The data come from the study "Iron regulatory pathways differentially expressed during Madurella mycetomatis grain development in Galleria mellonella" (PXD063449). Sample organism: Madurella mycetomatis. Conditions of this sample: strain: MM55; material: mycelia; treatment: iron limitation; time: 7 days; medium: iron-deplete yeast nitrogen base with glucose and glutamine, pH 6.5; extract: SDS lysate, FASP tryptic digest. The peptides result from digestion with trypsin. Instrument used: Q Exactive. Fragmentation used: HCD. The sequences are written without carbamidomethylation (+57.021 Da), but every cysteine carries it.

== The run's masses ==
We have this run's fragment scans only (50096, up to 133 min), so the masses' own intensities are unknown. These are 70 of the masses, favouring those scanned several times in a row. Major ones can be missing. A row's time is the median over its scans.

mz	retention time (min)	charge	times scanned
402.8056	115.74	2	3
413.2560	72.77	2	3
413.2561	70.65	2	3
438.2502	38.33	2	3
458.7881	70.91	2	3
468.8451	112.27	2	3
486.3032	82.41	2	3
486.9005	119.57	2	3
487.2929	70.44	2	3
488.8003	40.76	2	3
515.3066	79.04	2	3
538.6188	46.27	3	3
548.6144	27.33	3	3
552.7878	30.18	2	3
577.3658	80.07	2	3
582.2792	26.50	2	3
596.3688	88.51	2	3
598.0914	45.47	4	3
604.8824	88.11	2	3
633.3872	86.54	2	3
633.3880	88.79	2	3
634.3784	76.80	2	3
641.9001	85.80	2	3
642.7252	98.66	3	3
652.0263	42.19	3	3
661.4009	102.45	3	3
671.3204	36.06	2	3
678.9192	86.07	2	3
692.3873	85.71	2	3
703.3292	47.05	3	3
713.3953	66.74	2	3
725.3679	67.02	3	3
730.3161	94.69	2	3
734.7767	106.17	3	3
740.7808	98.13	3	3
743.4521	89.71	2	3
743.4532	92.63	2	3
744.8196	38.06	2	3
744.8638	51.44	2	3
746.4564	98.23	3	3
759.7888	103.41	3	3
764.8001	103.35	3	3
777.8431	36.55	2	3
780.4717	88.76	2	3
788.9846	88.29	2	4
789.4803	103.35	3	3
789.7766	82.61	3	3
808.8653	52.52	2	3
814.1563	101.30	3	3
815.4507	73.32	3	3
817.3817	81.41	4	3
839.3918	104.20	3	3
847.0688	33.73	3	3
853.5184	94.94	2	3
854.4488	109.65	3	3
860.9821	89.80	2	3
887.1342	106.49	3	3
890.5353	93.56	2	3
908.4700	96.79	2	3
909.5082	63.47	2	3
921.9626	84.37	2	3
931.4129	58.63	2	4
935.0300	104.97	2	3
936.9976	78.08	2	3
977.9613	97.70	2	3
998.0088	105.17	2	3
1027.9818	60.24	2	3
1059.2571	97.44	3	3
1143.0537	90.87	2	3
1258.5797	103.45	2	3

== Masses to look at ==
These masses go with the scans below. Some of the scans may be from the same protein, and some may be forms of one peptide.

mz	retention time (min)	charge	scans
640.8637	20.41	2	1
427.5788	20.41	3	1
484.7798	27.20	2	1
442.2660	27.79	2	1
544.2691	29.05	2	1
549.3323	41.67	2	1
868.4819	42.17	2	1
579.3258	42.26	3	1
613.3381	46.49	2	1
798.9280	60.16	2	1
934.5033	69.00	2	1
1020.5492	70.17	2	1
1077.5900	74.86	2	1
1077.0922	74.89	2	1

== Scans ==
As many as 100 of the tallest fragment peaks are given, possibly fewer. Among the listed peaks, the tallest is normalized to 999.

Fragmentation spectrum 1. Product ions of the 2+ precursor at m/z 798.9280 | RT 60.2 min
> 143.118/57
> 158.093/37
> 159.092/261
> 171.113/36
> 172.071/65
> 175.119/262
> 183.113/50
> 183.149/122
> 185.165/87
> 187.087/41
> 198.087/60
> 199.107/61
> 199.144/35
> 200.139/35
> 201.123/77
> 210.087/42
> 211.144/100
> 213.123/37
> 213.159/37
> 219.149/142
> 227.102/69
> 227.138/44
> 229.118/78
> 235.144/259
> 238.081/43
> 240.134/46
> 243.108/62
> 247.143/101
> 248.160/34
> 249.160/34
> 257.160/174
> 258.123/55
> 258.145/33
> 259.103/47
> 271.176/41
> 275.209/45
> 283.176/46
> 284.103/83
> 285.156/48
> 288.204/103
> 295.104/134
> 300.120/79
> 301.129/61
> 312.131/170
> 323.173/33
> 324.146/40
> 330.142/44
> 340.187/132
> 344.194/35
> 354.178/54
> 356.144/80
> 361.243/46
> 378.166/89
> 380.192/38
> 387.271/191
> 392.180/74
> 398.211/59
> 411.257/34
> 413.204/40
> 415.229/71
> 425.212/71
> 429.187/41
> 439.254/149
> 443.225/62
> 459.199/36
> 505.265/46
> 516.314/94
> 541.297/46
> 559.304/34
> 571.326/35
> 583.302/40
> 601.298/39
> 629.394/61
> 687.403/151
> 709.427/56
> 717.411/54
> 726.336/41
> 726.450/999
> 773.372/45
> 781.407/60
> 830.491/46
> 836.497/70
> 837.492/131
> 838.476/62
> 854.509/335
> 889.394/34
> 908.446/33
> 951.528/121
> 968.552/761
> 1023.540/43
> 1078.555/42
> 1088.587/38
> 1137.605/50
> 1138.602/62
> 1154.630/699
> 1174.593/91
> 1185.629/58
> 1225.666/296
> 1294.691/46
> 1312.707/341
Proposed sequence: GGGLSAWNQPIEVIR
Confidence in the match: 99%
Peak identities: {"y1": 175.119, "y2": 288.204, "y3": 387.271, "y4": 516.314, "y5": 629.394, "y6": 726.450, "y7": 854.509, "y8": 968.552, "y9": 1154.630, "y10": 1225.666, "y11": 1312.707, "b3": 172.071, "b4": 285.156, "b6": 443.225, "y1-NH3": 158.093, "y2-NH3": 271.176, "y6-NH3": 709.427, "y7-H2O": 836.497, "y8-NH3": 951.528, "y9-NH3": 1137.605, "y11-H2O": 1294.691, "b5-H2O": 354.178, "b6-H2O": 425.212, "a4": 257.160, "a6": 415.229, "int GL-CO": 143.118, "int GL": 171.113, "int LS-H2O": 183.113, "int PI-CO": 183.149, "int VI-CO": 185.165, "int LS": 201.123, "int PI": 211.144, "int VI": 213.159, "int EV": 229.118, "int GLS-H2O": 240.134, "int NQ": 243.108, "int AW": 258.123, "int GLS": 258.145, "int WN": 301.129, "int PIE": 340.187, "int WNQ": 429.187, "int PIEV": 439.254, "int SAWN": 459.199, "immonium W": 159.092, "y9-NH3 13C": 1138.602}

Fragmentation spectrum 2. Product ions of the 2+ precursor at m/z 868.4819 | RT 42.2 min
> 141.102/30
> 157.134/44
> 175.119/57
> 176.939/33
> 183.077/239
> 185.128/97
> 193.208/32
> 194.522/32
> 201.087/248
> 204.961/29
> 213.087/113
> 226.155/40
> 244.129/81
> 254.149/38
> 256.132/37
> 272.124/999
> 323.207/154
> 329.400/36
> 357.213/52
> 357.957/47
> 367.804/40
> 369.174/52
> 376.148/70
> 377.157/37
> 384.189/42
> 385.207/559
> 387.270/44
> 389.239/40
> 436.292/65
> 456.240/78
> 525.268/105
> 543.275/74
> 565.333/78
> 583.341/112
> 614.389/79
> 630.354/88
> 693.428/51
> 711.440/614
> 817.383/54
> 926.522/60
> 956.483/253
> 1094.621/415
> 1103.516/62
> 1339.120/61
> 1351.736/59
Proposed sequence: [Acetyl]-SAAIASVPASQPPKLEK
Confidence in the match: 99%
Peak identities: {"y3": 389.239, "y5": 614.389, "y6": 711.440, "y8": 926.522, "y10": 1094.621, "y13": 1351.736, "b2": 201.087, "b3": 272.124, "b4": 385.207, "b5": 456.240, "b6": 543.275, "y6-H2O": 693.428, "b2-H2O": 183.077, "b6-H2O": 525.268, "a3": 244.129, "a4": 357.213, "int AI-CO": 157.134, "int AI": 185.128, "int PK": 226.155, "int PPK": 323.207, "int PASQ": 384.189, "int PPKL": 436.292, "int PPKLE": 565.333}

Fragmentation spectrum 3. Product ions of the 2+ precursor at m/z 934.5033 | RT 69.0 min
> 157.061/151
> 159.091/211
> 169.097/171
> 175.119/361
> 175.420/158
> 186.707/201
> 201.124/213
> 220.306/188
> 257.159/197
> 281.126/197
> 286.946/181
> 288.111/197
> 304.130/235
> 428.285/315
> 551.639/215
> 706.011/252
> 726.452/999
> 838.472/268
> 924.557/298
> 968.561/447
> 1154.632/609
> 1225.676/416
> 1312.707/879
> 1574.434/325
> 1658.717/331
Relative to scan 1, this peptide measures about 271.15 Da heavier. The peaks in common include scan 1's y1, y6, y8, y9, y10 and y11.
Proposed sequence: SALGGGLSAWNQPIEVIR
Confidence in the match: 90%
Peak identities: {"y1": 175.119, "y6": 726.452, "y8": 968.561, "y9": 1154.632, "y10": 1225.676, "y11": 1312.707, "int LS": 201.124, "immonium W": 159.091}

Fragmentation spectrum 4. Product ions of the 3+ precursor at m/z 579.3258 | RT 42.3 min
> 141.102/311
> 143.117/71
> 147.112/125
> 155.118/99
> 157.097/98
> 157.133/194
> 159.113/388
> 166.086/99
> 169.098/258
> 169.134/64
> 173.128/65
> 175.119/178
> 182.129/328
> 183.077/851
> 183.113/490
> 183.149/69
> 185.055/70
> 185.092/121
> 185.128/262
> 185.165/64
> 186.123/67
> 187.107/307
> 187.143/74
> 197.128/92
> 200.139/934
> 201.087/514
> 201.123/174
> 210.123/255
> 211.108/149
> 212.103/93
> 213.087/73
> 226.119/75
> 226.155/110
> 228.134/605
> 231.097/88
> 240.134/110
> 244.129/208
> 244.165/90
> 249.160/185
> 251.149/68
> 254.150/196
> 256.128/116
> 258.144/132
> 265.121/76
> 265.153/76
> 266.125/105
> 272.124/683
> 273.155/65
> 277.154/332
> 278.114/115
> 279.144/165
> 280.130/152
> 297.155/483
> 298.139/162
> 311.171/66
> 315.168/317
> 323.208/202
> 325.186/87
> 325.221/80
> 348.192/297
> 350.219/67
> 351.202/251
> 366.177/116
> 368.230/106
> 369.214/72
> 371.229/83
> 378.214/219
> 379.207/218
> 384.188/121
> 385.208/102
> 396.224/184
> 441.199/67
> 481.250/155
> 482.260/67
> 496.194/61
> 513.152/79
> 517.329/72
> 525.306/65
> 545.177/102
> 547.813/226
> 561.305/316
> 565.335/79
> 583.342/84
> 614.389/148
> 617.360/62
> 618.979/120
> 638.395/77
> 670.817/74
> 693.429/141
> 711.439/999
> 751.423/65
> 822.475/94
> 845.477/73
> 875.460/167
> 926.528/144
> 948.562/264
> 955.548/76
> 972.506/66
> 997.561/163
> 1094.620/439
Same neutral mass as scan 2, in a different charge state and at about the same time. Shared peaks include scan 2's b2, b3, b4, y5, y6, y8 and y10.
Proposed sequence: [Acetyl]-SAAIASVPASQPPKLEK
Confidence in the match: 99%
Peak identities: {"y1": 147.112, "y4": 517.329, "y5": 614.389, "y6": 711.439, "y8": 926.528, "y9": 997.561, "y10": 1094.620, "y10++": 547.813, "b2": 201.087, "b3": 272.124, "b4": 385.208, "y2-H2O": 258.144, "y3-H2O": 371.229, "y6-H2O": 693.429, "y7-NH3": 822.475, "b2-H2O": 183.077, "a3": 244.129, "int PAS": 256.128, "int PPK": 323.208, "int PASQ": 384.188, "int PPKLE": 565.335}

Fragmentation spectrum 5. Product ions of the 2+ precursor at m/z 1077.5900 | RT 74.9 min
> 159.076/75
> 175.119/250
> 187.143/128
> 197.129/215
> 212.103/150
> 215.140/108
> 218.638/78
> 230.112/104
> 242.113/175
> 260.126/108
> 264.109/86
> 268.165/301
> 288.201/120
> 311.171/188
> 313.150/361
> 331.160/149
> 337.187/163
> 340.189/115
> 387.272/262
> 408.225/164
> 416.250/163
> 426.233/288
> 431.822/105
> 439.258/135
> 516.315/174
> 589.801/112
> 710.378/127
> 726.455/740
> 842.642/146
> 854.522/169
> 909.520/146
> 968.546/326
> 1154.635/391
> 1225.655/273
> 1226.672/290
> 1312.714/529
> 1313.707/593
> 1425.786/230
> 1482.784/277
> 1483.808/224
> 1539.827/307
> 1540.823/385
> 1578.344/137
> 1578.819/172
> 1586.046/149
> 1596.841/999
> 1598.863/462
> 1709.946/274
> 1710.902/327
Proposed sequence: ITASALGGGLSAWNQPIEVIR as its M+1 isotope
Confidence in the match: 99%
Peak identities: {"y1": 175.119, "y2": 288.201, "y3": 387.272, "y4": 516.315, "y6": 726.455, "y7": 854.522, "y8": 968.546, "y9": 1154.635, "y10": 1225.655, "y11": 1312.714, "y12": 1425.786, "y13": 1482.784, "y14": 1539.827, "y15": 1596.841, "y16": 1709.946, "b2": 215.140, "y15-H2O": 1578.819, "b2-H2O": 197.129, "b3-H2O": 268.165, "b5-H2O": 426.233, "b9-H2O": 710.378, "a2": 187.143, "int AS": 159.076, "int ASA-H2O": 212.103, "int ASA": 230.112, "int TAS-H2O": 242.113, "int TAS": 260.126, "int TASA": 331.160, "int PIE": 340.189, "int PIEV": 439.258, "y11 13C": 1313.707, "y14 13C": 1540.823}

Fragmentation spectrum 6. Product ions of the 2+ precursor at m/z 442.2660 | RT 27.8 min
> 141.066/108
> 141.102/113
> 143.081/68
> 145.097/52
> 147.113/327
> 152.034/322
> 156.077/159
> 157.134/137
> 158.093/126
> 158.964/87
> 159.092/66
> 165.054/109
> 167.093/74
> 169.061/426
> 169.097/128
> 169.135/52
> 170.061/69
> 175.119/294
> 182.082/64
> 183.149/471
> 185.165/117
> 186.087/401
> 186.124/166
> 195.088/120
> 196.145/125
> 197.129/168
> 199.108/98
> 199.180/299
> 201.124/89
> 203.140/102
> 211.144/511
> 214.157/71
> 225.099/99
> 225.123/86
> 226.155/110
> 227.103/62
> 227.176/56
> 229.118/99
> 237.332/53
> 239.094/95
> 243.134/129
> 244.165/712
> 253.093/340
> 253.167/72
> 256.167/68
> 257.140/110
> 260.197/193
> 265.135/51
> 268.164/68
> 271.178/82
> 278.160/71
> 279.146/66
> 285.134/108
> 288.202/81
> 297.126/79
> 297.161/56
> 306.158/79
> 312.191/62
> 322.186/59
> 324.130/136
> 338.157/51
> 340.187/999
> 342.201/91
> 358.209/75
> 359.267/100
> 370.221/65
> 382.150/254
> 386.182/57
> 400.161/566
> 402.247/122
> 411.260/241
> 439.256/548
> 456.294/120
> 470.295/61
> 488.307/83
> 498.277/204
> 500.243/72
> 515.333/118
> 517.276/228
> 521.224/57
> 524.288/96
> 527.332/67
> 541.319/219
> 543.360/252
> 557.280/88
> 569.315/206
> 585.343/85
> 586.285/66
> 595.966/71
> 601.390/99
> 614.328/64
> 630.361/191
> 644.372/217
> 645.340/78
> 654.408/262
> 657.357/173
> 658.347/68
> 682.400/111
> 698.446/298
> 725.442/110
Proposed sequence: GQPLEVIK
Confidence in the match: 90%
Peak identities: {"y1": 147.113, "y2": 260.197, "y3": 359.267, "y4": 488.307, "y5": 601.390, "y6": 698.446, "b2": 186.087, "y4-H2O": 470.295, "b2-NH3": 169.061, "a2": 158.093}

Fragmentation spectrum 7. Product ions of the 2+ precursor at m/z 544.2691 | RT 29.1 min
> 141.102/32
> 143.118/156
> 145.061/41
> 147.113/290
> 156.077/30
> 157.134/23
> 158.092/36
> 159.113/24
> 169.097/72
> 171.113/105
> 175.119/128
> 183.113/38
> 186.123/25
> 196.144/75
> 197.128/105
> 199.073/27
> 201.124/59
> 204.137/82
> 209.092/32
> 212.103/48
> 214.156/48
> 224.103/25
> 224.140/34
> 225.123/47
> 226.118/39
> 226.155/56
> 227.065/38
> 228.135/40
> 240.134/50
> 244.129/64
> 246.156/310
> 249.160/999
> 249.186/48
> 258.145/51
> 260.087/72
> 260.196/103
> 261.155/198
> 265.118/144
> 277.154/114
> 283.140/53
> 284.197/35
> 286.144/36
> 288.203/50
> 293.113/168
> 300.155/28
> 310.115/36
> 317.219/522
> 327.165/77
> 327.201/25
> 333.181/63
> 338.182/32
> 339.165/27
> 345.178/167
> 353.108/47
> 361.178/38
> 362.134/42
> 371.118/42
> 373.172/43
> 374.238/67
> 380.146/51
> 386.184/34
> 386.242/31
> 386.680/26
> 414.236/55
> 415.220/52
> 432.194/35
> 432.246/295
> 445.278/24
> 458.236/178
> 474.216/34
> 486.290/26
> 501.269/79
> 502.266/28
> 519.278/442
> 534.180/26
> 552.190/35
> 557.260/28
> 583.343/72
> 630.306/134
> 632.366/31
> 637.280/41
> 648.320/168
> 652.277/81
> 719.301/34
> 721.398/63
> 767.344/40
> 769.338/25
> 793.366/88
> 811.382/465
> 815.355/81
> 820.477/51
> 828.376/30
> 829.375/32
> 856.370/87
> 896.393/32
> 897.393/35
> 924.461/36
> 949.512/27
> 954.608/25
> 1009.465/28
Proposed sequence: YIYESN[Deamidated]GIK
Confidence in the match: 99%
Peak identities: {"y1": 147.113, "y2": 260.196, "y3": 317.219, "y4": 432.246, "y5": 519.278, "y6": 648.320, "y7": 811.382, "y8": 924.461, "b2": 277.154, "y4-H2O": 414.236, "y4-NH3": 415.220, "y5-H2O": 501.269, "y6-H2O": 630.306, "y7-H2O": 793.366, "a2": 249.160, "int GI-CO": 143.118, "int GI": 171.113, "int SN[Deamidated]G": 260.087, "int YE-CO": 265.118, "int YE": 293.113, "int YES-H2O": 362.134, "int SN[Deamidated]GI": 373.172, "int YES": 380.146}

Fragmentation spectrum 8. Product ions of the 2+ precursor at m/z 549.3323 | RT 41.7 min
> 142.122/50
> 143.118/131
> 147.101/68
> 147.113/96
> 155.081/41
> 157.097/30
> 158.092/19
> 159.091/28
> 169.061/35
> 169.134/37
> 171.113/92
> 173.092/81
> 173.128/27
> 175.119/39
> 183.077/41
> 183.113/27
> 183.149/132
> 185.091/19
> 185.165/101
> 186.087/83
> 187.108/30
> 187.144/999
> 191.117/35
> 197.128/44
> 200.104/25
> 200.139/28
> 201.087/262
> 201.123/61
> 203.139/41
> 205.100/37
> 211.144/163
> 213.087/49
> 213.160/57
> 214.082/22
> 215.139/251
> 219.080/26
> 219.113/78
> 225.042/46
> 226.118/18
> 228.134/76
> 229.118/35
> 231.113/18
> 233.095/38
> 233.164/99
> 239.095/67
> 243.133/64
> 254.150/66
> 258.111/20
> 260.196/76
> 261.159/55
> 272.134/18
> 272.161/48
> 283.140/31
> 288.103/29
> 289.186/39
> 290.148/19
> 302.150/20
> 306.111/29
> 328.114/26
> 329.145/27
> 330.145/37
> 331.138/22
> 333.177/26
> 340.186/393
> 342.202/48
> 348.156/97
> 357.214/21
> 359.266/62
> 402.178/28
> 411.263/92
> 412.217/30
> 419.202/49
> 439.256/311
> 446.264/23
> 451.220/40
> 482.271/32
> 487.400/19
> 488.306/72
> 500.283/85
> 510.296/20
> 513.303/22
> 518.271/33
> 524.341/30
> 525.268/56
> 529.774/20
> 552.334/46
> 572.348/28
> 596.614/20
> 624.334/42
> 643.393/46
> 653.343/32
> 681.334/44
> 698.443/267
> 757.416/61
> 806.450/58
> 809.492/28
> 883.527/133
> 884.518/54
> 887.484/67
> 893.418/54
Relative to scan 6, this peptide measures about 214.13 Da heavier. Recurring here: scan 6's y1, y2, y3, y4 and y6.
Proposed sequence: TLGQPLEVIK
Confidence in the match: 99%
Peak identities: {"y1": 147.113, "y2": 260.196, "y3": 359.266, "y4": 488.306, "y6": 698.443, "y8": 883.527, "b2": 215.139, "b3": 272.161, "b2-H2O": 197.128, "b3-H2O": 254.150, "a2": 187.144, "int GQP": 283.140, "int PLE": 340.186, "int LEV": 342.202, "int PLEV": 439.256}

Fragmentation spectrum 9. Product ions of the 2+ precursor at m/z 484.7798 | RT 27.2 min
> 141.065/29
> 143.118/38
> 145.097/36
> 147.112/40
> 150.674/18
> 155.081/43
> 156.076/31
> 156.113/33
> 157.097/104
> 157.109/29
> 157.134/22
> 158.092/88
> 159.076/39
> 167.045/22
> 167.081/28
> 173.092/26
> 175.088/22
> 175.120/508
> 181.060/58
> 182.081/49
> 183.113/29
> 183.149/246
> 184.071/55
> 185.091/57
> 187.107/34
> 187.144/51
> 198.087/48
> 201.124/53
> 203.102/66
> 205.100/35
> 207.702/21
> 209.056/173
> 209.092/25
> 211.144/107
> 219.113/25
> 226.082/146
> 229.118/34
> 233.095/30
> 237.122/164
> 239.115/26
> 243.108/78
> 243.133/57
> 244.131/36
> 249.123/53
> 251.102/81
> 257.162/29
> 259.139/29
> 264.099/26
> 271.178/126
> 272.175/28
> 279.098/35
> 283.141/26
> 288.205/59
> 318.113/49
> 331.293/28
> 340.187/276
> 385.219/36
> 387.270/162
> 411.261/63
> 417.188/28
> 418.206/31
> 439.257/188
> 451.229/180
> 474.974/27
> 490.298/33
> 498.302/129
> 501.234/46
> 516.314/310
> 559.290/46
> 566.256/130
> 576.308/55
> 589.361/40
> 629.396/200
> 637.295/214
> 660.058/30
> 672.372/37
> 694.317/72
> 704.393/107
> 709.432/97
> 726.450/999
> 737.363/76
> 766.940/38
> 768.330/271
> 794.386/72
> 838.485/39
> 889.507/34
Against scan 1, this peptide measures about 628.30 Da lighter. Recurring here: that scan's y1, y2, y3, y4, y5 and y6.
Proposed sequence: NQPIEVIR
Confidence in the match: 99%
Peak identities: {"y1": 175.120, "y2": 288.205, "y3": 387.270, "y4": 516.314, "y5": 629.396, "y6": 726.450, "b2": 243.108, "y1-H2O": 157.109, "y1-NH3": 158.092, "y2-NH3": 271.178, "y4-H2O": 498.302, "y6-NH3": 709.432, "b2-NH3": 226.082, "int PIE": 340.187, "int PIEV": 439.257}

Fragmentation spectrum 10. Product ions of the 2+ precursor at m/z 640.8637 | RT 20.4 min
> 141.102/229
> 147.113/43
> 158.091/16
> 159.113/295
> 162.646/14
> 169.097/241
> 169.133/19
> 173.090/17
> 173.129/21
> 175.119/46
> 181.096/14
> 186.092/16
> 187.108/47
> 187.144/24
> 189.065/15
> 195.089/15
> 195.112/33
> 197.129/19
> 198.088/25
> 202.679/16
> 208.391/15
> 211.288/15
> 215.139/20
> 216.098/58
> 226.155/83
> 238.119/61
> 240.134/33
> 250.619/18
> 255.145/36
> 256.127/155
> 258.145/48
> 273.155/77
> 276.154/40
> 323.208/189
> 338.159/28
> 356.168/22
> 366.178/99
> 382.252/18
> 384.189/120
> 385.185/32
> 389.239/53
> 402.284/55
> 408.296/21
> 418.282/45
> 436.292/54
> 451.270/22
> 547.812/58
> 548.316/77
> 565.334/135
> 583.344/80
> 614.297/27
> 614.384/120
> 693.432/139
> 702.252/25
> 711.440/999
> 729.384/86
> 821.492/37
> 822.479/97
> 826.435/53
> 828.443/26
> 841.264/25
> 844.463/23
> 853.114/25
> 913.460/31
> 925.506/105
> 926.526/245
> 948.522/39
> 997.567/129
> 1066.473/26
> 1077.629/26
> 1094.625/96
Compared with scan 2, this peptide measures about 455.24 Da lighter. Shared peaks include scan 2's y3, y5, y6, y8 and y10.
Proposed sequence: SVPASQPPKLEK
Confidence in the match: 99%
Peak identities: {"y1": 147.113, "y2": 276.154, "y3": 389.239, "y5": 614.384, "y6": 711.440, "y8": 926.526, "y9": 997.567, "y10": 1094.625, "y10++": 547.812, "b2": 187.108, "y2-H2O": 258.145, "y6-H2O": 693.432, "y7-H2O": 821.492, "y7-NH3": 822.479, "b2-H2O": 169.097, "a2": 159.113, "int VP-CO": 169.133, "int PP": 195.112, "int VP": 197.129, "int SQ-H2O": 198.088, "int SQ": 216.098, "int PK": 226.155, "int PAS-H2O": 238.119, "int PAS": 256.127, "int PPK": 323.208, "int PASQ": 384.189, "int PPKL": 436.292, "int PPKLE": 565.334, "y10++ 13C": 548.316}

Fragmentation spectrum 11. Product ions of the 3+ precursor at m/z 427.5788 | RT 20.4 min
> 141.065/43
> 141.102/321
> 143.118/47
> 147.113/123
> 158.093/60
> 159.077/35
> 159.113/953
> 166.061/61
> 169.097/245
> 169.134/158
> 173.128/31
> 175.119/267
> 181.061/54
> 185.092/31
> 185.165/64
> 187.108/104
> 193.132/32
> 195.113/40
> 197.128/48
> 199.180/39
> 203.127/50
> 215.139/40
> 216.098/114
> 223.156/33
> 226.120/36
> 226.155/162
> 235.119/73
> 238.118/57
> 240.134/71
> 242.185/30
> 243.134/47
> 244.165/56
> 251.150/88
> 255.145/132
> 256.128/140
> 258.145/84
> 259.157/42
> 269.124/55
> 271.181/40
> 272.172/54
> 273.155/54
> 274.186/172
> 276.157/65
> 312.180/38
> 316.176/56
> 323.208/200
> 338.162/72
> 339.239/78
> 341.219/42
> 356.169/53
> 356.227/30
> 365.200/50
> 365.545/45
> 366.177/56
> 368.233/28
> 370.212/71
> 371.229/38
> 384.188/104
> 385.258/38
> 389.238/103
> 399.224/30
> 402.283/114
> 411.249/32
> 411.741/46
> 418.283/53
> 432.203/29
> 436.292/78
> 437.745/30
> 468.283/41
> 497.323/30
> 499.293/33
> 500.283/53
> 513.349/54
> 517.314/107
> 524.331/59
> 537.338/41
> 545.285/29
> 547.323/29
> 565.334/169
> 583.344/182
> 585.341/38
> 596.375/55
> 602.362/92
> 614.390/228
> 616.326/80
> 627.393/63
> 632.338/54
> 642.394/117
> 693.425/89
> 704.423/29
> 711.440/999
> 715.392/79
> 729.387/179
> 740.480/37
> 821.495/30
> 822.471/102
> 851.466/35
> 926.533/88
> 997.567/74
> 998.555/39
Same neutral mass as scan 10, in a different charge state and at about the same time. Recurring here: that scan's b2, y1, y2, y3, y5, y6, y8 and y9.
Proposed sequence: SVPASQPPKLEK
Confidence in the match: 99%
Peak identities: {"y1": 147.113, "y2": 276.157, "y3": 389.238, "y5": 614.390, "y6": 711.440, "y6++": 356.227, "y8": 926.533, "y9": 997.567, "y9++": 499.293, "y10+++": 365.545, "b2": 187.108, "y2-H2O": 258.145, "y3-H2O": 371.229, "y5-H2O": 596.375, "y6-H2O": 693.425, "y7-H2O": 821.495, "y7-NH3": 822.471, "y7-H2O++": 411.249, "y7-NH3++": 411.741, "b2-H2O": 169.097, "b9-H2O++": 437.745, "a2": 159.113, "int PAS-H2O": 238.118, "int PAS": 256.128, "int PPK": 323.208, "int PKL": 339.239, "int PASQ": 384.188, "int PPKL": 436.292, "int PKLE": 468.283, "int PPKLE": 565.334}

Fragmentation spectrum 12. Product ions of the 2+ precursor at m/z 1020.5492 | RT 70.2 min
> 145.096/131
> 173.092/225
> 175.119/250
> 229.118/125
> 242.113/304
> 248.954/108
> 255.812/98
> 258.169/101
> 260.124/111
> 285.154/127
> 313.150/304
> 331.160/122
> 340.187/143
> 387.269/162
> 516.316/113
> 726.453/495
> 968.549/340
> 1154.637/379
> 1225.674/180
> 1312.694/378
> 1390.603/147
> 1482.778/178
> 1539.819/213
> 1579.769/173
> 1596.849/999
Against scan 3, this peptide measures about 172.09 Da heavier. Recurring here: scan 3's y1, y6, y8, y9, y10 and y11.
Proposed sequence: TASALGGGLSAWNQPIEVIR
Confidence in the match: 99%
Peak identities: {"y1": 175.119, "y3": 387.269, "y4": 516.316, "y6": 726.453, "y8": 968.549, "y9": 1154.637, "y10": 1225.674, "y11": 1312.694, "y13": 1482.778, "y14": 1539.819, "y15": 1596.849, "b2": 173.092, "b3": 260.124, "b4": 331.160, "b3-H2O": 242.113, "b4-H2O": 313.150, "a2": 145.096, "int EV": 229.118, "int LGGG": 285.154, "int PIE": 340.187}

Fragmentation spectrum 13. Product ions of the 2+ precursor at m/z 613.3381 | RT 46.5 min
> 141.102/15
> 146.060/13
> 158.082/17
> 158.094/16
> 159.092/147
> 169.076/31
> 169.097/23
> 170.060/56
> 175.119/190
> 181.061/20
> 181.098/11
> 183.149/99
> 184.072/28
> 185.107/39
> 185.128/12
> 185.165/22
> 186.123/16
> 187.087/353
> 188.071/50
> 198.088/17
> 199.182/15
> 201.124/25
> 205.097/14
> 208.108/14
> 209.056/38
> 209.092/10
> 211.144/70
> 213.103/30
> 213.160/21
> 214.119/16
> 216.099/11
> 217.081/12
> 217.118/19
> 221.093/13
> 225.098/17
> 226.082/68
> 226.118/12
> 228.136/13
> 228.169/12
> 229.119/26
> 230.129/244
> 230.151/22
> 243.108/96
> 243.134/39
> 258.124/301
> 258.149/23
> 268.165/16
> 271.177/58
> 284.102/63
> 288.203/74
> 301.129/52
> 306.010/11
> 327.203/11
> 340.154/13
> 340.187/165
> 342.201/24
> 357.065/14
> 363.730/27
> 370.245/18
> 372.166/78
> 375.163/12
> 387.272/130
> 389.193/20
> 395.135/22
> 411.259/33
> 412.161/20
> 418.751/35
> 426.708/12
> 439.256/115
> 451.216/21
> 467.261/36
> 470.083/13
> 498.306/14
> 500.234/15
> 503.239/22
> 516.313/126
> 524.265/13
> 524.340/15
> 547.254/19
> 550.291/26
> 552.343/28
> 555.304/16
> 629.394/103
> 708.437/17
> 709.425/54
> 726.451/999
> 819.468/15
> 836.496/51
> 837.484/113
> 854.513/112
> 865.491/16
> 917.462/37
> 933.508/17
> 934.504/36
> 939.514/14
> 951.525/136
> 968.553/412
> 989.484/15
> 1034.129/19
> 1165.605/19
Compared with scan 9, this peptide measures about 257.12 Da heavier. The peaks in common include scan 9's y1, y2, y3, y4, y5 and y6.
Proposed sequence: AWNQPIEVIR
Confidence in the match: 99%
Peak identities: {"y1": 175.119, "y2": 288.203, "y3": 387.272, "y4": 516.313, "y5": 629.394, "y6": 726.451, "y6++": 363.730, "y7": 854.513, "y8": 968.553, "b2": 258.124, "b3": 372.166, "y1-NH3": 158.094, "y2-NH3": 271.177, "y3-NH3": 370.245, "y4-H2O": 498.306, "y6-H2O": 708.437, "y6-NH3": 709.425, "y7-H2O": 836.496, "y7-NH3": 837.484, "y7-H2O++": 418.751, "y8-NH3": 951.525, "a2": 230.129, "int PI-CO": 183.149, "int VI-CO": 185.165, "int EV-CO": 201.124, "int PI": 211.144, "int VI": 213.160, "int QP": 226.118, "int EV": 229.119, "int NQ": 243.108, "int IE": 243.134, "int WN": 301.129, "int PIE": 340.187, "int IEV": 342.201, "int PIEV": 439.256, "int PIEVI": 552.343, "immonium W": 159.092}

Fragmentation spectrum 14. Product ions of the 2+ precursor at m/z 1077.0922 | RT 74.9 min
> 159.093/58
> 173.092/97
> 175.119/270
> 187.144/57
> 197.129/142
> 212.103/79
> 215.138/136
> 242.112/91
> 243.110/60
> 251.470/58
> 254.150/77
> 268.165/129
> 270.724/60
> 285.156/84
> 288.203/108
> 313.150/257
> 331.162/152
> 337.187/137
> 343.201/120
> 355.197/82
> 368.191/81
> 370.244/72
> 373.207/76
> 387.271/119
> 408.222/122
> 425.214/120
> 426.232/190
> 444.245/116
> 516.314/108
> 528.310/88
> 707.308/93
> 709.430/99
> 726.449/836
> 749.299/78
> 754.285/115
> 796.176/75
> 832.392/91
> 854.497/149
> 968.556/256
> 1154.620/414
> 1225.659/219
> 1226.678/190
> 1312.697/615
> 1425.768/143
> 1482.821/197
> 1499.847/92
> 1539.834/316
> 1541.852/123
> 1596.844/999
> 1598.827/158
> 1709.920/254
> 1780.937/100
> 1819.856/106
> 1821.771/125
Relative to scan 12, the neutral mass is about 113.09 Da heavier. Recurring here: that scan's y4, y6, y8, y9, y10, y11, y14 and y15. Shifted by that mass: scan 12's b3 to 373.207 (b4 here), b4 to 444.245 (b5 here).
Proposed sequence: ITASALGGGLSAWNQPIEVIR
Confidence in the match: 99%
Peak identities: {"y1": 175.119, "y2": 288.203, "y3": 387.271, "y4": 516.314, "y6": 726.449, "y7": 854.497, "y8": 968.556, "y9": 1154.620, "y10": 1225.659, "y11": 1312.697, "y12": 1425.768, "y13": 1482.821, "y14": 1539.834, "y15": 1596.844, "y16": 1709.920, "y17": 1780.937, "b2": 215.138, "b4": 373.207, "b5": 444.245, "y3-NH3": 370.244, "y6-NH3": 709.430, "b2-H2O": 197.129, "b3-H2O": 268.165, "b4-H2O": 355.197, "b5-H2O": 426.232, "a2": 187.144, "int TA": 173.092, "int NQ": 243.110, "int LGGG": 285.156, "int TASA": 331.162, "immonium W": 159.093}

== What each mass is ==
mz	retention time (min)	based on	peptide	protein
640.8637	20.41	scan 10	SVPASQPPKLEK	Citrate/oxoglutarate carrier protein (A0A175VWU0)
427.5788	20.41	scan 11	SVPASQPPKLEK	Citrate/oxoglutarate carrier protein (A0A175VWU0)
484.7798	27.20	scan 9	NQPIEVIR	Citrate/oxoglutarate carrier protein (A0A175VWU0)
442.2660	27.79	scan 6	GQPLEVIK	Citrate/oxoglutarate carrier protein (A0A175VWU0)
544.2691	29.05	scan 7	YIYESN[Deamidated]GIK	Citrate/oxoglutarate carrier protein (A0A175VWU0)
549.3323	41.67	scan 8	TLGQPLEVIK	Citrate/oxoglutarate carrier protein (A0A175VWU0)
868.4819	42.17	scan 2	[Acetyl]-SAAIASVPASQPPKLEK	Citrate/oxoglutarate carrier protein (A0A175VWU0)
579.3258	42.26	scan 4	[Acetyl]-SAAIASVPASQPPKLEK	Citrate/oxoglutarate carrier protein (A0A175VWU0)
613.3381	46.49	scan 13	AWNQPIEVIR	Citrate/oxoglutarate carrier protein (A0A175VWU0)
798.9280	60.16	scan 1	GGGLSAWNQPIEVIR	Citrate/oxoglutarate carrier protein (A0A175VWU0)
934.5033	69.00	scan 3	SALGGGLSAWNQPIEVIR	Citrate/oxoglutarate carrier protein (A0A175VWU0)
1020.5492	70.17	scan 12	TASALGGGLSAWNQPIEVIR	Citrate/oxoglutarate carrier protein (A0A175VWU0)
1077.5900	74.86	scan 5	ITASALGGGLSAWNQPIEVIR as its M+1 isotope	Citrate/oxoglutarate carrier protein (A0A175VWU0)
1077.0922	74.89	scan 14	ITASALGGGLSAWNQPIEVIR	Citrate/oxoglutarate carrier protein (A0A175VWU0)

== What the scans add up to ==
- Scans 1, 2, 3, 4, 5, 6, 7, 8, 9, 10, 11, 12, 13 and 14: 11 peptides of Citrate/oxoglutarate carrier protein (MMYC01_206914, A0A175VWU0). These scans cover residues 2-18, 39-48, 221-241 and 265-273 of its 316 residues.